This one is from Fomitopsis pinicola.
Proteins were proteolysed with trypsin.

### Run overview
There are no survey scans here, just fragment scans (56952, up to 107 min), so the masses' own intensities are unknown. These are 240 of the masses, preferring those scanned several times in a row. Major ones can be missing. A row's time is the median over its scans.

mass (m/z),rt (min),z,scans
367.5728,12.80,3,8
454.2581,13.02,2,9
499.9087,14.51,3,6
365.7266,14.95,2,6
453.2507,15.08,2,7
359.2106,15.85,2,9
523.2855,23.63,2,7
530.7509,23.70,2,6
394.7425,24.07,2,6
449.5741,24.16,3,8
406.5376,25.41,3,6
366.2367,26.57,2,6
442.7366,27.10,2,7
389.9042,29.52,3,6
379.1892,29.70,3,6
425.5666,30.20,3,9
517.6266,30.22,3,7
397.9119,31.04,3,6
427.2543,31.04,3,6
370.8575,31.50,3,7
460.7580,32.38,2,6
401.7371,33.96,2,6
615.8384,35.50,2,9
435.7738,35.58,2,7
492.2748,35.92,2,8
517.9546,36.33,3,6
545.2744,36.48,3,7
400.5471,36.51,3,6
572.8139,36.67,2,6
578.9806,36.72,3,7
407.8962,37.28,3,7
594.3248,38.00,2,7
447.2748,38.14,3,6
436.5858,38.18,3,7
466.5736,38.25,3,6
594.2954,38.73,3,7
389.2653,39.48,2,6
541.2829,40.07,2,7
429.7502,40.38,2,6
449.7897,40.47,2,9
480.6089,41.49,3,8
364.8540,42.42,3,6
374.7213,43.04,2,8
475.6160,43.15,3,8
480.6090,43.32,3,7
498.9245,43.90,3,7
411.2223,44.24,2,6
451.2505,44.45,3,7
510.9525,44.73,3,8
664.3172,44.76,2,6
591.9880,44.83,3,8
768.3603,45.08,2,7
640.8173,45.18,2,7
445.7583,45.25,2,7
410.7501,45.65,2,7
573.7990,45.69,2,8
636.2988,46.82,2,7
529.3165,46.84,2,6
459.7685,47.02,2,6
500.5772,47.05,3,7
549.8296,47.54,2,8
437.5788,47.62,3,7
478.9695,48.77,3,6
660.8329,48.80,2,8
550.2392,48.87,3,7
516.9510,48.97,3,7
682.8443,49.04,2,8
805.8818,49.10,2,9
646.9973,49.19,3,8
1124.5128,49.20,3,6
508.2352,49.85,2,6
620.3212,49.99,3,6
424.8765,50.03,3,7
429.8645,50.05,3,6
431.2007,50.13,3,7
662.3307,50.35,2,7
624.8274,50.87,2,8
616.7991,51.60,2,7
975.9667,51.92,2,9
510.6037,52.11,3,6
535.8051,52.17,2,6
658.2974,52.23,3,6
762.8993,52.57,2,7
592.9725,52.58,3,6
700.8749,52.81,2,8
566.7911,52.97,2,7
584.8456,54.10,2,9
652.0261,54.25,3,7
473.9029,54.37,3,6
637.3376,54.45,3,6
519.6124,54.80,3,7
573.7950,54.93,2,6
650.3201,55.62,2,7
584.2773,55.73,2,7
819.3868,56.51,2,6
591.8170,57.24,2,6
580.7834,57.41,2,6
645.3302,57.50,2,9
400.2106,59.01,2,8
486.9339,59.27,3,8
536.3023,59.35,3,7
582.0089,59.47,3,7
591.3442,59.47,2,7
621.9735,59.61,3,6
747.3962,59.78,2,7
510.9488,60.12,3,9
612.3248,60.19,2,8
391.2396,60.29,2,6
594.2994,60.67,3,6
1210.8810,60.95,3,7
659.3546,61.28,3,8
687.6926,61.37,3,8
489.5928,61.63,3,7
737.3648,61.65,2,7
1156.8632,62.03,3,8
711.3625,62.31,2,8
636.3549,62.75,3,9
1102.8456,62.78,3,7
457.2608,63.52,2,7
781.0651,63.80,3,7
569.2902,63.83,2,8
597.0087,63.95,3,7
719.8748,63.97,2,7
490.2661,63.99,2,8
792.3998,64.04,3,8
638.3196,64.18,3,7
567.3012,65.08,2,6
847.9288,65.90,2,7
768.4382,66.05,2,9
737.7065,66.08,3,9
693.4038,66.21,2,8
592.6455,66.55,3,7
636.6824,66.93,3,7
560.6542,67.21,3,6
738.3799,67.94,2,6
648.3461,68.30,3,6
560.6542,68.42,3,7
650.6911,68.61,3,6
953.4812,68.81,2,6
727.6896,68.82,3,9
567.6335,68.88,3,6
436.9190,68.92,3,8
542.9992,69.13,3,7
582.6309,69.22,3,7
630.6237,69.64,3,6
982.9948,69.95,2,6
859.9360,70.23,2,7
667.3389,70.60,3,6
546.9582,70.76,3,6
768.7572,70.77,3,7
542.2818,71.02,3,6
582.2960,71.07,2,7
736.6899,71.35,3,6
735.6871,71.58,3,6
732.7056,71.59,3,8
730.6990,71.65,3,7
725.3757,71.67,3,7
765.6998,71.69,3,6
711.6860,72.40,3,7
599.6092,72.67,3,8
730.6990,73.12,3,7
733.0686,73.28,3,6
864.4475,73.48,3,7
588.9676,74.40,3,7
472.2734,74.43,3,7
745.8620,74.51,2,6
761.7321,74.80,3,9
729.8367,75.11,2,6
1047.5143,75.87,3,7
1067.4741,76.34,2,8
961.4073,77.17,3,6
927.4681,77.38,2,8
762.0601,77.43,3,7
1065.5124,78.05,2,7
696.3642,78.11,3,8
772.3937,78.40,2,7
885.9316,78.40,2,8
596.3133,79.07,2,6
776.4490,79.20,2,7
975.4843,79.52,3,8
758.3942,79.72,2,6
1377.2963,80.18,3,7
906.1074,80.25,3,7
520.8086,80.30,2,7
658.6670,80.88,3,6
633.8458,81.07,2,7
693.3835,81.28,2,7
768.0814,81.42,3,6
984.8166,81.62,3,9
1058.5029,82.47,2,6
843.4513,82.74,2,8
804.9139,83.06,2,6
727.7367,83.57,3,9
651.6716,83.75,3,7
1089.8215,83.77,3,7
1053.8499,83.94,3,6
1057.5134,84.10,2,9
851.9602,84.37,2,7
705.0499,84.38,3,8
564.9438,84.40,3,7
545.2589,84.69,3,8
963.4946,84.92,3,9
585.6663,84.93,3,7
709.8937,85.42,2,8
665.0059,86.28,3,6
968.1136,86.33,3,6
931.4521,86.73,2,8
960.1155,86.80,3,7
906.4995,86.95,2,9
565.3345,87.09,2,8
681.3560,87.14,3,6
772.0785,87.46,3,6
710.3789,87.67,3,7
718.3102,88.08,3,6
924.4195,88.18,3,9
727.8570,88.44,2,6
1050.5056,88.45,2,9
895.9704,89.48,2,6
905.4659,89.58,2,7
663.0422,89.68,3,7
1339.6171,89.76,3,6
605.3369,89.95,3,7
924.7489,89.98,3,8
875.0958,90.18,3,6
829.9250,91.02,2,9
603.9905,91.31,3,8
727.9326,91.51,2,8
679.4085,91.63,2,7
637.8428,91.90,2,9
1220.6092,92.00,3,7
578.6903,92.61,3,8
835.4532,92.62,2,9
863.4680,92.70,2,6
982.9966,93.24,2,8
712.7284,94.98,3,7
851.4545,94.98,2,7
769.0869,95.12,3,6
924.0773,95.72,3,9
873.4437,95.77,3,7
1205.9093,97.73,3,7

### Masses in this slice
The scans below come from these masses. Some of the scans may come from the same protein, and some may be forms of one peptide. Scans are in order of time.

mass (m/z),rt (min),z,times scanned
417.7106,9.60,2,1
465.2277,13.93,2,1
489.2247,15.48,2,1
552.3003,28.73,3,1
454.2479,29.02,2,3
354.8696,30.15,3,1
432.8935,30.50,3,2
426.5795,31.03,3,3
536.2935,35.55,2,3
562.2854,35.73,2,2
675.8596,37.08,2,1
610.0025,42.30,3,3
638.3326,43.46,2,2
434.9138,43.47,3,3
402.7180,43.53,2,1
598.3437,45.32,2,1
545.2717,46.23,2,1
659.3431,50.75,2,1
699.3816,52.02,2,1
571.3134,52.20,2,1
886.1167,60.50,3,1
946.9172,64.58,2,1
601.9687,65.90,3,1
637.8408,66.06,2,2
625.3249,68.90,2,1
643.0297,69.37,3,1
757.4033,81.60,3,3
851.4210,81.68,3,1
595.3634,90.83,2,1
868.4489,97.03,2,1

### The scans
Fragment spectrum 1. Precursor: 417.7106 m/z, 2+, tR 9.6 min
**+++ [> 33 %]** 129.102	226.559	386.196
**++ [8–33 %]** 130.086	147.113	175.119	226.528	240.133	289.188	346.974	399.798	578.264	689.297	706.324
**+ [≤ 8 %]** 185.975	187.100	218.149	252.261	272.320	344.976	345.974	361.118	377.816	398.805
Possible identities:
1. KQC[+57.0215]EAAK	99%
Protein: Dolichyl-phosphate-mannose--protein mannosyltransferase (FOMPIDRAFT_50495, S8DNP7, Fomitopsis schrenkii)
Peak labels:
ion	m/z
y1	147.113
y2	218.149
y3	289.188
y5	578.264
y6	706.324
y1-H2O	129.102
y1-NH3	130.086
y6-NH3	689.297
b2-NH3	240.133
C[+57.0215]EA internal	361.118

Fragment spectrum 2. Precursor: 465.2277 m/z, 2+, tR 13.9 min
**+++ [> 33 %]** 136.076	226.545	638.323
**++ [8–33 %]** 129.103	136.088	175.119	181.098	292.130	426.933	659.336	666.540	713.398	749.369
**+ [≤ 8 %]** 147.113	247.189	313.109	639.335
Possible identities:
1. YQTYAQR	60%
2. other	40%
Protein: F-box domain-containing protein (FOMPIDRAFT_87923, S8EEQ6, Fomitopsis schrenkii), if the peptide is right
Peak labels:
ion	m/z
y1	175.119
y5	638.323
b2	292.130
y6-NH3	749.369
Y immonium	136.076

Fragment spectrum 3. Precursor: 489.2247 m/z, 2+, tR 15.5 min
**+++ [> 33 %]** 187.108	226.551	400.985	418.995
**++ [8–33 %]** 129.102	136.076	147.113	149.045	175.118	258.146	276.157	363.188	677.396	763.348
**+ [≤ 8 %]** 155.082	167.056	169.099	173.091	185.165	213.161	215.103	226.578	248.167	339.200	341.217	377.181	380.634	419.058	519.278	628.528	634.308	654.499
Possible identities:
1. DVEDGVSEK	99%
Protein: PCI domain-containing protein (FOMPIDRAFT_1114494, S8EG15, Fomitopsis schrenkii)
Peak labels:
ion	m/z
y1	147.113
y2	276.157
y3	363.188
y5	519.278
y6	634.308
y7	763.348
b2	215.103
y1-H2O	129.102
y2-H2O	258.146
a2	187.108

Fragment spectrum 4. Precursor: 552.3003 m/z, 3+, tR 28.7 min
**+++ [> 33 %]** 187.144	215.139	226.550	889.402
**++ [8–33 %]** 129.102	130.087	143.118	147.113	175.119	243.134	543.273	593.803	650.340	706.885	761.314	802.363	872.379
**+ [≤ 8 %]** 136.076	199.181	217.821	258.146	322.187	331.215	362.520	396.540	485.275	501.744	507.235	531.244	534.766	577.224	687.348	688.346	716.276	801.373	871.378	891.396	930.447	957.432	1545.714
Possible identities:
1. ELLITHSISTNDRR	90%
Protein: Dbl domain-containing protein (FOMPIDRAFT_148936, S8E7U5, Fomitopsis schrenkii)
Peak labels:
ion	m/z
y1	175.119
y2	331.215
y9 2+	543.273
y10 2+	593.803
y11 2+	650.340
y12 2+	706.885
b2	243.134
y9-NH3 2+	534.766
a2	215.139

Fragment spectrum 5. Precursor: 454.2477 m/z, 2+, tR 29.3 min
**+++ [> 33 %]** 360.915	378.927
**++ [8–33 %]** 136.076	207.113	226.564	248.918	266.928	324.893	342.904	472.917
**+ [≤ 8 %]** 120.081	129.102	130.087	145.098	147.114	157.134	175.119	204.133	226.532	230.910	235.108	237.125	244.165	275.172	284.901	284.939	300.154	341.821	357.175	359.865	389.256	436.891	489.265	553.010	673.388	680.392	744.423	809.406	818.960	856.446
Possible identities:
1. YAAIDVAGK	99%
Protein: Metallo-beta-lactamase protein (FOMPIDRAFT_153147, S8EJP6, Fomitopsis schrenkii)
Peak labels:
ion	m/z
y1	147.114
y2	204.133
y3	275.172
y5	489.265
y7	673.388
y8	744.423
b2	235.108
y1-H2O	129.102
y1-NH3	130.087
a2	207.113
Y immonium	136.076

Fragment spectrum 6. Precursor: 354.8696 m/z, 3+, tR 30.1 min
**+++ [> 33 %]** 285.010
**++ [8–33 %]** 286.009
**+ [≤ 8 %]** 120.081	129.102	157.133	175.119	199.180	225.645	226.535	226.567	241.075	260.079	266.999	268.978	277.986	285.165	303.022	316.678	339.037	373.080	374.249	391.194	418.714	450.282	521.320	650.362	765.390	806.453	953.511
Possible identities:
1. LLADEFAKR	90%
Protein: Dienelactone hydrolase domain-containing protein (FOMPIDRAFT_1023341, S8E8A5, Fomitopsis schrenkii)
Peak labels:
ion	m/z
y1	175.119
y3	374.249
y4	521.320
y5	650.362
y6	765.390
y7 2+	418.714
y5-H2O 2+	316.678
a2	199.180
F immonium	120.081

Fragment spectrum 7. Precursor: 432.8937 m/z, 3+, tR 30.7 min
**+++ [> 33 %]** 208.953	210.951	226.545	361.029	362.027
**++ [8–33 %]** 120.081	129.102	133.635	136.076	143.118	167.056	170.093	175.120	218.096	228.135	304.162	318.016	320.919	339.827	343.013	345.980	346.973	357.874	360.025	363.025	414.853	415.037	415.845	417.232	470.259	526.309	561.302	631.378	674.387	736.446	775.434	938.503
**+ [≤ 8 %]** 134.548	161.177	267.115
Possible identities:
1. LNMYTIKEER	95%
Protein: Proteasome subunit beta (FOMPIDRAFT_158383, S8EP43, Fomitopsis schrenkii)
Peak labels:
ion	m/z
y1	175.120
y2	304.162
y4	561.302
y5	674.387
y6	775.434
y7	938.503
b2	228.135
Y immonium	136.076

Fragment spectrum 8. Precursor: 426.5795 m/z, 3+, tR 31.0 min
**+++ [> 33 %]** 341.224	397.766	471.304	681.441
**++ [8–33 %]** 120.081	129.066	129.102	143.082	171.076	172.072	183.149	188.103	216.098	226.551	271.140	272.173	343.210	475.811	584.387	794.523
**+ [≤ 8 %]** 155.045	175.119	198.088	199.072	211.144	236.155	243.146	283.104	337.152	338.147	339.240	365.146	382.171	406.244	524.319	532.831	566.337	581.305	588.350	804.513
Possible identities: unknown
A peptide near this m/z would explain some peaks: NTNGVLPLKAPR [z=3] - y1 175.119, b2 216.098, y2 272.173, y3 343.210, y4 471.304, y5 584.387, y6 681.441, y7 794.523

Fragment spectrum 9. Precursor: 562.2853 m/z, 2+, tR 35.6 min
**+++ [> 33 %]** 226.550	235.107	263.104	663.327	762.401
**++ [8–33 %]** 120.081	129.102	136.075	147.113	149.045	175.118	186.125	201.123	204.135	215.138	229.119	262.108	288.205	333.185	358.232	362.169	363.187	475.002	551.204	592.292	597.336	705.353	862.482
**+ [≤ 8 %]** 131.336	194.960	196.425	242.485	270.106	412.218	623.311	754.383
Possible identities:
1. DFVVAGTASEK	99%
Protein: Proteasome subunit beta (FOMPIDRAFT_158383, S8EP43, Fomitopsis schrenkii)
Peak labels:
ion	m/z
y1	147.113
y3	363.187
y6	592.292
y7	663.327
y8	762.401
b2	263.104
b3	362.169
y1-H2O	129.102
a2	235.107
F immonium	120.081

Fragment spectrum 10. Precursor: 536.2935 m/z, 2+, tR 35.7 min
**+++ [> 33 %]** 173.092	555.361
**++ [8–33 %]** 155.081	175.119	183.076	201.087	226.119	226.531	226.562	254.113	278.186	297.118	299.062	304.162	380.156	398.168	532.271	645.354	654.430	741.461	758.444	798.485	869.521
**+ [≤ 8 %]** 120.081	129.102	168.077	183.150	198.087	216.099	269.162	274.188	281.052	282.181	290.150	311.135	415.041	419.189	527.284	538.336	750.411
Possible identities:
1. QGQLIIDER	99%
Protein: Jacalin-type lectin domain-containing protein (FOMPIDRAFT_1044812, S8EMT5, Fomitopsis schrenkii)
Peak labels:
ion	m/z
y1	175.119
y2	304.162
y3	419.189
y4	532.271
y5	645.354
y6	758.444
b2-H2O	168.077
b3-NH3	297.118
b7-H2O	750.411
precursor-H2O 2+	527.284
Probable second peptide in the scan: EAAGSVPLAVR [z=2] - b2 201.087, y2 274.188, y5 555.361, y6 654.430, y7 741.461, y8 798.485, y9 869.521

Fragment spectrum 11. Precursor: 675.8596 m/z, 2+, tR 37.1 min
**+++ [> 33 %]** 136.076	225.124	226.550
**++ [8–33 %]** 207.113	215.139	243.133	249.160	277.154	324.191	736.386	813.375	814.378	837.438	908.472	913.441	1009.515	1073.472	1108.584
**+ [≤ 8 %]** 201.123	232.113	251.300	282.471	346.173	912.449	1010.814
Possible identities: no peptide assigned

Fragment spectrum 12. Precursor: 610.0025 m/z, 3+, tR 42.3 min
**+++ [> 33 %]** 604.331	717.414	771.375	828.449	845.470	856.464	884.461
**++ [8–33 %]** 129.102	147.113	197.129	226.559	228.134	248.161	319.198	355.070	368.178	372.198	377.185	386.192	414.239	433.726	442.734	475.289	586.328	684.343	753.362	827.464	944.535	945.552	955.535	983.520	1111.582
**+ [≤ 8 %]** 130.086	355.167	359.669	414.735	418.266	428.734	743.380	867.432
Possible identities:
1. NTRPNTSLVQIEGVATK	99%
Protein: Ribosomal protein L35Ae (FOMPIDRAFT_1047412, S8FP46, Fomitopsis schrenkii)
Peak labels:
ion	m/z
y1	147.113
y2	248.161
y3	319.198
y4	418.266
y5	475.289
y6	604.331
y7	717.414
y8	845.470
y9	944.535
b3	372.198
b6	684.343
b7	771.375
b7 2+	386.192
b8	884.461
b8 2+	442.734
b9	983.520
b10	1111.582
y1-H2O	129.102
y1-NH3	130.086
y8-H2O	827.464
y8-NH3	828.449
y8-H2O 2+	414.239
b7-H2O	753.362
b7-H2O 2+	377.185
b8-NH3	867.432
b8-H2O 2+	433.726
a7	743.380
a8	856.464
a9	955.535
VQ internal	228.134

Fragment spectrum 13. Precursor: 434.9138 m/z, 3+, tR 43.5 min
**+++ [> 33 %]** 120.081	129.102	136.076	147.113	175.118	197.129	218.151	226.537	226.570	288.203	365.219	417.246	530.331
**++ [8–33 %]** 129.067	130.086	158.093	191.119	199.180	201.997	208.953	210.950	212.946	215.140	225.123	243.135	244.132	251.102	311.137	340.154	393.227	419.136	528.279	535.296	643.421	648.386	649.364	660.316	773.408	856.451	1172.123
Possible identities:
1. LKDSSELLEIR	98%
Protein: Jacalin-type lectin domain-containing protein (FOMPIDRAFT_1044812, S8EMT5, Fomitopsis schrenkii)
Peak labels:
ion	m/z
y1	175.118
y2	288.203
y3	417.246
y4	530.331
y5	643.421
b6	660.316
b7	773.408
y1-NH3	158.093

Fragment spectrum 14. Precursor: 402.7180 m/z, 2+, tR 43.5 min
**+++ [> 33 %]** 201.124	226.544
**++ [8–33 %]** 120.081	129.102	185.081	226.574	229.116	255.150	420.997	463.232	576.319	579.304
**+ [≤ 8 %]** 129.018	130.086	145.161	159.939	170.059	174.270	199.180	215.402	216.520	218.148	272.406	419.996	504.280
Possible identities:
1. DLINMAK	90%
Protein: rRNA 2'-O-methyltransferase fibrillarin (FOMPIDRAFT_1168642, S8DS06, Fomitopsis schrenkii)
Peak labels:
ion	m/z
y2	218.148
y4	463.232
y5	576.319
b2	229.116
y1-H2O	129.102
y1-NH3	130.086
a2	201.124

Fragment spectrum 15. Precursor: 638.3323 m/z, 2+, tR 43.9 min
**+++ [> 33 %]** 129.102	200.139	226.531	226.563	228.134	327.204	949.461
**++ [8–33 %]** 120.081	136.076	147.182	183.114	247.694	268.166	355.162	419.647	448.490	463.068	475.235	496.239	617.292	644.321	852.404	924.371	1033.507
Possible identities:
1. NLVPGEAVYGEK	90%
Protein: rRNA 2'-O-methyltransferase fibrillarin (FOMPIDRAFT_1168642, S8DS06, Fomitopsis schrenkii)
Peak labels:
ion	m/z
y4	496.239
y8	852.404
y9	949.461
y9 2+	475.235
b2	228.134
b3	327.204
y1-H2O	129.102
a2	200.139
PGEA internal	355.162
PGEAVY internal	617.292
Y immonium	136.076

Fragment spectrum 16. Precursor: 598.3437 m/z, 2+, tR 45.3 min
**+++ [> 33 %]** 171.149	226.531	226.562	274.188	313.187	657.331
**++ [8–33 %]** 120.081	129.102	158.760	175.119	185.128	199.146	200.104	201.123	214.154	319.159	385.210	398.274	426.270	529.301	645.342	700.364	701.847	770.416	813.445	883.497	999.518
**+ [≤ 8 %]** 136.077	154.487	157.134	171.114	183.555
Possible identities:
1. LAQIIPGNDVR	99%
Protein: Dbl domain-containing protein (FOMPIDRAFT_148936, S8E7U5, Fomitopsis schrenkii)
Peak labels:
ion	m/z
y1	175.119
y2	274.188
y6	657.331
y7	770.416
y8	883.497
b2	185.128
b3	313.187
b4	426.270
a2	157.134
a4	398.274
AQ internal	200.104

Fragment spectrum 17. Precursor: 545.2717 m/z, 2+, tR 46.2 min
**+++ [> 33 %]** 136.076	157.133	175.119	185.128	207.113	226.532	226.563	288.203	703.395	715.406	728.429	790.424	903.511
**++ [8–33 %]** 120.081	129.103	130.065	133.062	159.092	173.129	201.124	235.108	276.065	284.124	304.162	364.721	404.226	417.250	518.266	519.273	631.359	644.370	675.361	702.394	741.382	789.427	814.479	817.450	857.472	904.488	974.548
Possible identities:
1. DC[+57.0215]VAIAGDLR	90%
Protein: Proteasome subunit beta (FOMPIDRAFT_158383, S8EP43, Fomitopsis schrenkii)
Peak labels:
ion	m/z
y1	175.119
y2	288.203
y6	644.370
y7	715.406
y8	814.479
b2	276.065
Probable second peptide in the scan: LALSALNSAAR [z=2] - b2 185.128, y4 404.226, y5 518.266, y7 702.394, y8 789.427

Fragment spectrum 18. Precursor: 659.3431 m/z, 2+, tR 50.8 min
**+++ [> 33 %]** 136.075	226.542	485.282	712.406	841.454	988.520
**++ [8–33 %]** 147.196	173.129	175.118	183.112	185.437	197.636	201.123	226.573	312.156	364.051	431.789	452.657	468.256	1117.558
Possible identities:
1. VTEFEGGLPGGVR	99%
Protein: Metallo-beta-lactamase protein (FOMPIDRAFT_153147, S8EJP6, Fomitopsis schrenkii)
Peak labels:
ion	m/z
y1	175.118
y5	485.282
y8	712.406
y9	841.454
y10	988.520
y11	1117.558
b2	201.123
y5-NH3	468.256
b2-H2O	183.112
b3-H2O	312.156
a2	173.129

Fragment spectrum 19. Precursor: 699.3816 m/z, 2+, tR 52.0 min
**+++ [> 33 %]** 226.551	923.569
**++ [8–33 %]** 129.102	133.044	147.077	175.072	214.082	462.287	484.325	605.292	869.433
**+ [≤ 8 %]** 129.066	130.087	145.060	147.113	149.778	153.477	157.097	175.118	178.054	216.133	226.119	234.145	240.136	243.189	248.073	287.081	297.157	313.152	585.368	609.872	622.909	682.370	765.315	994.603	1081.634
Possible identities:
1. VGC[+57.0215]SAPQLTPVLR	99%
Protein: Uncharacterized protein (FOMPIDRAFT_1027684, S8EPP7, Fomitopsis schrenkii)
Peak labels:
ion	m/z
y1	175.118
y4	484.325
y5	585.368
y8	923.569
y8 2+	462.287
y9	994.603
y10	1081.634
b2	157.097
a2	129.102
APQ internal	297.157
C(cam) immonium	133.044

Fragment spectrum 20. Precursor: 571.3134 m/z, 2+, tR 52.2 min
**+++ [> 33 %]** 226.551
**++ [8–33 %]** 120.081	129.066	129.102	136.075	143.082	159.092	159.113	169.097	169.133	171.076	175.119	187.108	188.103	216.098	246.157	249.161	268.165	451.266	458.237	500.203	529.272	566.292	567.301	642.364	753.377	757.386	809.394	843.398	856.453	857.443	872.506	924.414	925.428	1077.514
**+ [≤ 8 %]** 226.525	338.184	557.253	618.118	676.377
Possible identities:
1. VSVVDLAPDAR	99%
Protein: F-box domain-containing protein (FOMPIDRAFT_87923, S8EEQ6, Fomitopsis schrenkii)
Peak labels:
ion	m/z
y1	175.119
y2	246.157
y4	458.237
y5	529.272
y6	642.364
y7	757.386
y8	856.453
b2	187.108
b2-H2O	169.097
b3-H2O	268.165
a2	159.113

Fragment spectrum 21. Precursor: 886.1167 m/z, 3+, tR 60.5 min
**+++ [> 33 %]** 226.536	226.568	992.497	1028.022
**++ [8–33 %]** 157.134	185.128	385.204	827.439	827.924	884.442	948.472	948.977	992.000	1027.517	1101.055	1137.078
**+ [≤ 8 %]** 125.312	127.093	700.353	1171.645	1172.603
Possible identities:
1. ALEAAFASQNPSAALEAEGRPTEAVR	90%
Protein: Uncharacterized protein (FOMPIDRAFT_101848, S8F9V8, Fomitopsis schrenkii)
Peak labels:
ion	m/z
y16 2+	827.439
y17 2+	884.442
y18 2+	948.472
y19 2+	992.000
y20 2+	1027.517
y21 2+	1101.055
b2	185.128
b4	385.204
a2	157.134
y18 2+ isotope	948.977
y20 2+ isotope	1028.022

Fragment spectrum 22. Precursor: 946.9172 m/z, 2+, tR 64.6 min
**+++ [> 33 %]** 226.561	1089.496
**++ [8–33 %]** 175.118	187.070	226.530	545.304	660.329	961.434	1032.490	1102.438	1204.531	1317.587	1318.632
Possible identities: no confident match

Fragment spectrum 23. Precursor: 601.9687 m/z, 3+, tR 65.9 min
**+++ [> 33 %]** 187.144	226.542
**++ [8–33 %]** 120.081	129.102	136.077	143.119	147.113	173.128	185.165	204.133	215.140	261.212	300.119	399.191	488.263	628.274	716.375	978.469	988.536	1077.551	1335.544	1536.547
Possible identities:
1. ISQPDSVVFDEVHFGK	90%
Protein: Dolichyl-phosphate-mannose--protein mannosyltransferase (FOMPIDRAFT_50495, S8DNP7, Fomitopsis schrenkii)
Peak labels:
ion	m/z
y1	147.113
y2	204.133
y4	488.263
y6	716.375
y8	978.469
y1-H2O	129.102
a2	173.128
PDS internal	300.119
PDSV internal	399.191
F immonium	120.081

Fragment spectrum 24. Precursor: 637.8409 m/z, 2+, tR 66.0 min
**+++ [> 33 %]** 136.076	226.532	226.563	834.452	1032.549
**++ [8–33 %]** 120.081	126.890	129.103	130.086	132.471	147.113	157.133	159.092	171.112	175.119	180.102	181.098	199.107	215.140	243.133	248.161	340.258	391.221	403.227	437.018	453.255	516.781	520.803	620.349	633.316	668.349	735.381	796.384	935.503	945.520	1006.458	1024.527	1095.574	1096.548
Possible identities:
1. IEPTVDFLANR	99%
Protein: Metallo-beta-lactamase protein (FOMPIDRAFT_153147, S8EJP6, Fomitopsis schrenkii)
Peak labels:
ion	m/z
y1	175.119
y5	620.349
y6	735.381
y7	834.452
y8	935.503
y9	1032.549
y9 2+	516.781
b2	243.133
a2	215.140
F immonium	120.081

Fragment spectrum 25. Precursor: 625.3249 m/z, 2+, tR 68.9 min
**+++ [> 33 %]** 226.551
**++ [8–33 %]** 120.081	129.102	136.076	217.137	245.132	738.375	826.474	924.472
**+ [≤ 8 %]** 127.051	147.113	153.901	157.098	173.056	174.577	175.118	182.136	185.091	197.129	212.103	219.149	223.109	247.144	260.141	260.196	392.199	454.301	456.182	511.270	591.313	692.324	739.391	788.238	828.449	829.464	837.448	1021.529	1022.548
Possible identities:
1. IDPSVFSEISR	99%
Protein: F-box domain-containing protein (FOMPIDRAFT_87923, S8EEQ6, Fomitopsis schrenkii)
Peak labels:
ion	m/z
y1	175.118
y5	591.313
y6	738.375
y7	837.448
y8	924.472
y9	1021.529
y9 2+	511.270
F immonium	120.081

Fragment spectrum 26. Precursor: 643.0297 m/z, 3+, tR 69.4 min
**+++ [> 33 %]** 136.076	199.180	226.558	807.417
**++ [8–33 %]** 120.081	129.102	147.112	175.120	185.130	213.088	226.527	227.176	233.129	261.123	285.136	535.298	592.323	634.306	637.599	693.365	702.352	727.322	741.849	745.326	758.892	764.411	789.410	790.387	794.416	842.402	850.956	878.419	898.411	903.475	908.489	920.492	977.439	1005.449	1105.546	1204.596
Possible identities:
1. ILIALAQVKDVEDGVSEK	99%
Protein: PCI domain-containing protein (FOMPIDRAFT_1114494, S8EG15, Fomitopsis schrenkii)
Peak labels:
ion	m/z
y1	147.112
y6	634.306
y9	977.439
y10	1105.546
y11	1204.596
y13 2+	702.352
y14 2+	758.892
y15 2+	794.416
y16 2+	850.956
b2	227.176
y1-H2O	129.102
y7-H2O	745.326
a2	199.180
Probable second peptide in the scan: FHTFPDPYLNTGVNFR [z=3] - y1 175.120, b2 285.136, y4 535.298, y5 592.323, y6 693.365, y8 920.492, b8 1005.449

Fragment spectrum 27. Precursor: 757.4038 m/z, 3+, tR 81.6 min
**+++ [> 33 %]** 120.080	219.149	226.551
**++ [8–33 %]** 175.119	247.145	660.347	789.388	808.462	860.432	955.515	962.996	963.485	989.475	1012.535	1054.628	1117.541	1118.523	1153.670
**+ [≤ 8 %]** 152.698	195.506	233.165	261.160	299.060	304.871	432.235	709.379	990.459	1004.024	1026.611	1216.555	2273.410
Possible identities:
1. FVVQDRPLVVQQ[+0.9840]AEEVWAR	95%
Protein: Uncharacterized protein (FOMPIDRAFT_1027684, S8EPP7, Fomitopsis schrenkii)
Peak labels:
ion	m/z
y1	175.119
y3	432.235
y5	660.347
y6	789.388
y7	860.432
y8	989.475
y9	1117.541
y16 2+	962.996
y17 2+	1012.535
b2	247.145
b10	1153.670
b17-H2O 2+	1004.024
a2	219.149
F immonium	120.080

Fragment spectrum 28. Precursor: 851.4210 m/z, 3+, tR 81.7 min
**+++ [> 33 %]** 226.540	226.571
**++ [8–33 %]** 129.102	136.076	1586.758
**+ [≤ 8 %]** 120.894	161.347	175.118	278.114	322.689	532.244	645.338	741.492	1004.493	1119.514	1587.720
Possible identities:
1. YNSNLVFKPGEAIDMDLLNENR	90%
Protein: Dbl domain-containing protein (FOMPIDRAFT_148936, S8E7U5, Fomitopsis schrenkii)
Peak labels:
ion	m/z
y1	175.118
y4	532.244
y5	645.338
y8	1004.493
y9	1119.514
y14	1586.758
b2	278.114
Y immonium	136.076

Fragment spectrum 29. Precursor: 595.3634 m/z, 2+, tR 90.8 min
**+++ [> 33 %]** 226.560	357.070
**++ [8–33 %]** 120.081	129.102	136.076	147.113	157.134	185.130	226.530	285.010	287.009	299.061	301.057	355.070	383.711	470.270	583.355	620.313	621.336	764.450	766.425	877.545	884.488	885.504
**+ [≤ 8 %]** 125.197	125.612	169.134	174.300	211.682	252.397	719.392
Possible identities:
1. ALQLLEYLVK	85%
2. other	15%
Protein: ENTH domain-containing protein (FOMPIDRAFT_1123041, S8EAI7, Fomitopsis schrenkii)
Peak labels:
ion	m/z
y1	147.113
y6	764.450
y7	877.545
b2	185.130
y1-H2O	129.102
a2	157.134
Y immonium	136.076

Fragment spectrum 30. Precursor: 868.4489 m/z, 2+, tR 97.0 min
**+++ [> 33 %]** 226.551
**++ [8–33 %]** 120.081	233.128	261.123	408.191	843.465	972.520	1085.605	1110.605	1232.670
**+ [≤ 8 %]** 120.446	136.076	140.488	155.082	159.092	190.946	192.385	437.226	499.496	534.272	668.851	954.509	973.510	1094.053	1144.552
Possible identities:
1. WGPYFIEPVLAGMQK	90%
Protein: Proteasome subunit beta (FOMPIDRAFT_158383, S8EP43, Fomitopsis schrenkii)
Peak labels:
ion	m/z
y5	534.272
y9	972.520
y10	1085.605
y11	1232.670
y9-H2O	954.509
PYF internal	408.191
F immonium	120.081
Y immonium	136.076
W immonium	159.092

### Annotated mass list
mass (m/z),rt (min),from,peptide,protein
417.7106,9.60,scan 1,KQC[+57.0215]EAAK,Dolichyl-phosphate-mannose--protein mannosyltransferase (S8DNP7)
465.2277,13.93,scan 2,YQTYAQR (uncertain),"F-box domain-containing protein (S8EEQ6), if the peptide is right"
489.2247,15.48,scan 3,DVEDGVSEK,PCI domain-containing protein (S8EG15)
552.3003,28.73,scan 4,ELLITHSISTNDRR,Dbl domain-containing protein (S8E7U5)
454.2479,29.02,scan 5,YAAIDVAGK,Metallo-beta-lactamase protein (S8EJP6)
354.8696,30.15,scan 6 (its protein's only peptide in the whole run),LLADEFAKR,Dienelactone hydrolase domain-containing protein (S8E8A5) (rests on one peptide)
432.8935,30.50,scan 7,LNMYTIKEER,Proteasome subunit beta (S8EP43)
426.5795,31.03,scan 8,not assigned,-
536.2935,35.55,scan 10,QGQLIIDER,Jacalin-type lectin domain-containing protein (S8EMT5)
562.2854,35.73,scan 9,DFVVAGTASEK,Proteasome subunit beta (S8EP43)
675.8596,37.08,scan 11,not assigned,-
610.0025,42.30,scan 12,NTRPNTSLVQIEGVATK,Ribosomal protein L35Ae (S8FP46)
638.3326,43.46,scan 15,NLVPGEAVYGEK,rRNA 2'-O-methyltransferase fibrillarin (S8DS06)
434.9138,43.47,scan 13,LKDSSELLEIR,Jacalin-type lectin domain-containing protein (S8EMT5)
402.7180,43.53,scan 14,DLINMAK,rRNA 2'-O-methyltransferase fibrillarin (S8DS06)
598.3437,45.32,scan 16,LAQIIPGNDVR,Dbl domain-containing protein (S8E7U5)
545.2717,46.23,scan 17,DC[+57.0215]VAIAGDLR,Proteasome subunit beta (S8EP43)
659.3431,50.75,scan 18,VTEFEGGLPGGVR,Metallo-beta-lactamase protein (S8EJP6)
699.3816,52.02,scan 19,VGC[+57.0215]SAPQLTPVLR,Uncharacterized protein (S8EPP7)
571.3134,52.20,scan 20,VSVVDLAPDAR,F-box domain-containing protein (S8EEQ6)
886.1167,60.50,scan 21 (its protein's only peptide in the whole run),ALEAAFASQNPSAALEAEGRPTEAVR,Uncharacterized protein (S8F9V8) (rests on one peptide)
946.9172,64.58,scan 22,not assigned,-
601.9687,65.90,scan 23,ISQPDSVVFDEVHFGK,Dolichyl-phosphate-mannose--protein mannosyltransferase (S8DNP7)
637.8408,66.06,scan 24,IEPTVDFLANR,Metallo-beta-lactamase protein (S8EJP6)
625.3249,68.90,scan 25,IDPSVFSEISR,F-box domain-containing protein (S8EEQ6)
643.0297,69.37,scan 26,ILIALAQVKDVEDGVSEK,PCI domain-containing protein (S8EG15)
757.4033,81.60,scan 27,FVVQDRPLVVQQ[+0.9840]AEEVWAR,Uncharacterized protein (S8EPP7)
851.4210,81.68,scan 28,YNSNLVFKPGEAIDMDLLNENR,Dbl domain-containing protein (S8E7U5)
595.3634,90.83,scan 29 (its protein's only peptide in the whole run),ALQLLEYLVK,ENTH domain-containing protein (S8EAI7) (rests on one peptide)
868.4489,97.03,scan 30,WGPYFIEPVLAGMQK,Proteasome subunit beta (S8EP43)

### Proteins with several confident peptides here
- Scans 1 and 23: 2 peptides of Dolichyl-phosphate-mannose--protein mannosyltransferase (FOMPIDRAFT_50495, S8DNP7, Fomitopsis schrenkii). These scans cover residues 83-98 and 733-739 of its 770 residues.
- Scans 3 and 26: 2 peptides of PCI domain-containing protein (FOMPIDRAFT_1114494, S8EG15, Fomitopsis schrenkii). These scans cover residues 197-214 of its 485 residues.
- Scans 4, 16 and 28: 3 peptides of Dbl domain-containing protein (FOMPIDRAFT_148936, S8E7U5, Fomitopsis schrenkii). These scans cover residues 150-163, 714-735 and 1213-1223 of its 1323 residues.
- Scans 5, 18 and 24: 3 peptides of Metallo-beta-lactamase protein (FOMPIDRAFT_153147, S8EJP6, Fomitopsis schrenkii). These scans cover residues 207-219, 240-248 and 294-304 of its 361 residues.
- Scans 7, 9, 17 and 30: 4 peptides of Proteasome subunit beta (FOMPIDRAFT_158383, S8EP43, Fomitopsis schrenkii). These scans cover residues 18-27, 71-80, 100-114 and 138-148 of its 208 residues.
- Scans 10 and 13: 2 peptides of Jacalin-type lectin domain-containing protein (FOMPIDRAFT_1044812, S8EMT5, Fomitopsis schrenkii). These scans cover residues 28-36 and 65-75 of its 180 residues.
- Scans 14 and 15: 2 peptides of rRNA 2'-O-methyltransferase fibrillarin (FOMPIDRAFT_1168642, S8DS06, Fomitopsis schrenkii). These scans cover residues 108-119 and 199-205 of its 317 residues.
- Scans 19 and 27: 2 peptides of Uncharacterized protein (FOMPIDRAFT_1027684, S8EPP7, Fomitopsis schrenkii). These scans cover residues 130-142 and 292-310 of its 438 residues.
- Scans 20 and 25: 2 peptides of F-box domain-containing protein (FOMPIDRAFT_87923, S8EEQ6, Fomitopsis schrenkii). These scans cover residues 140-150 and 253-263 of its 565 residues. Scan 2 may belong here too.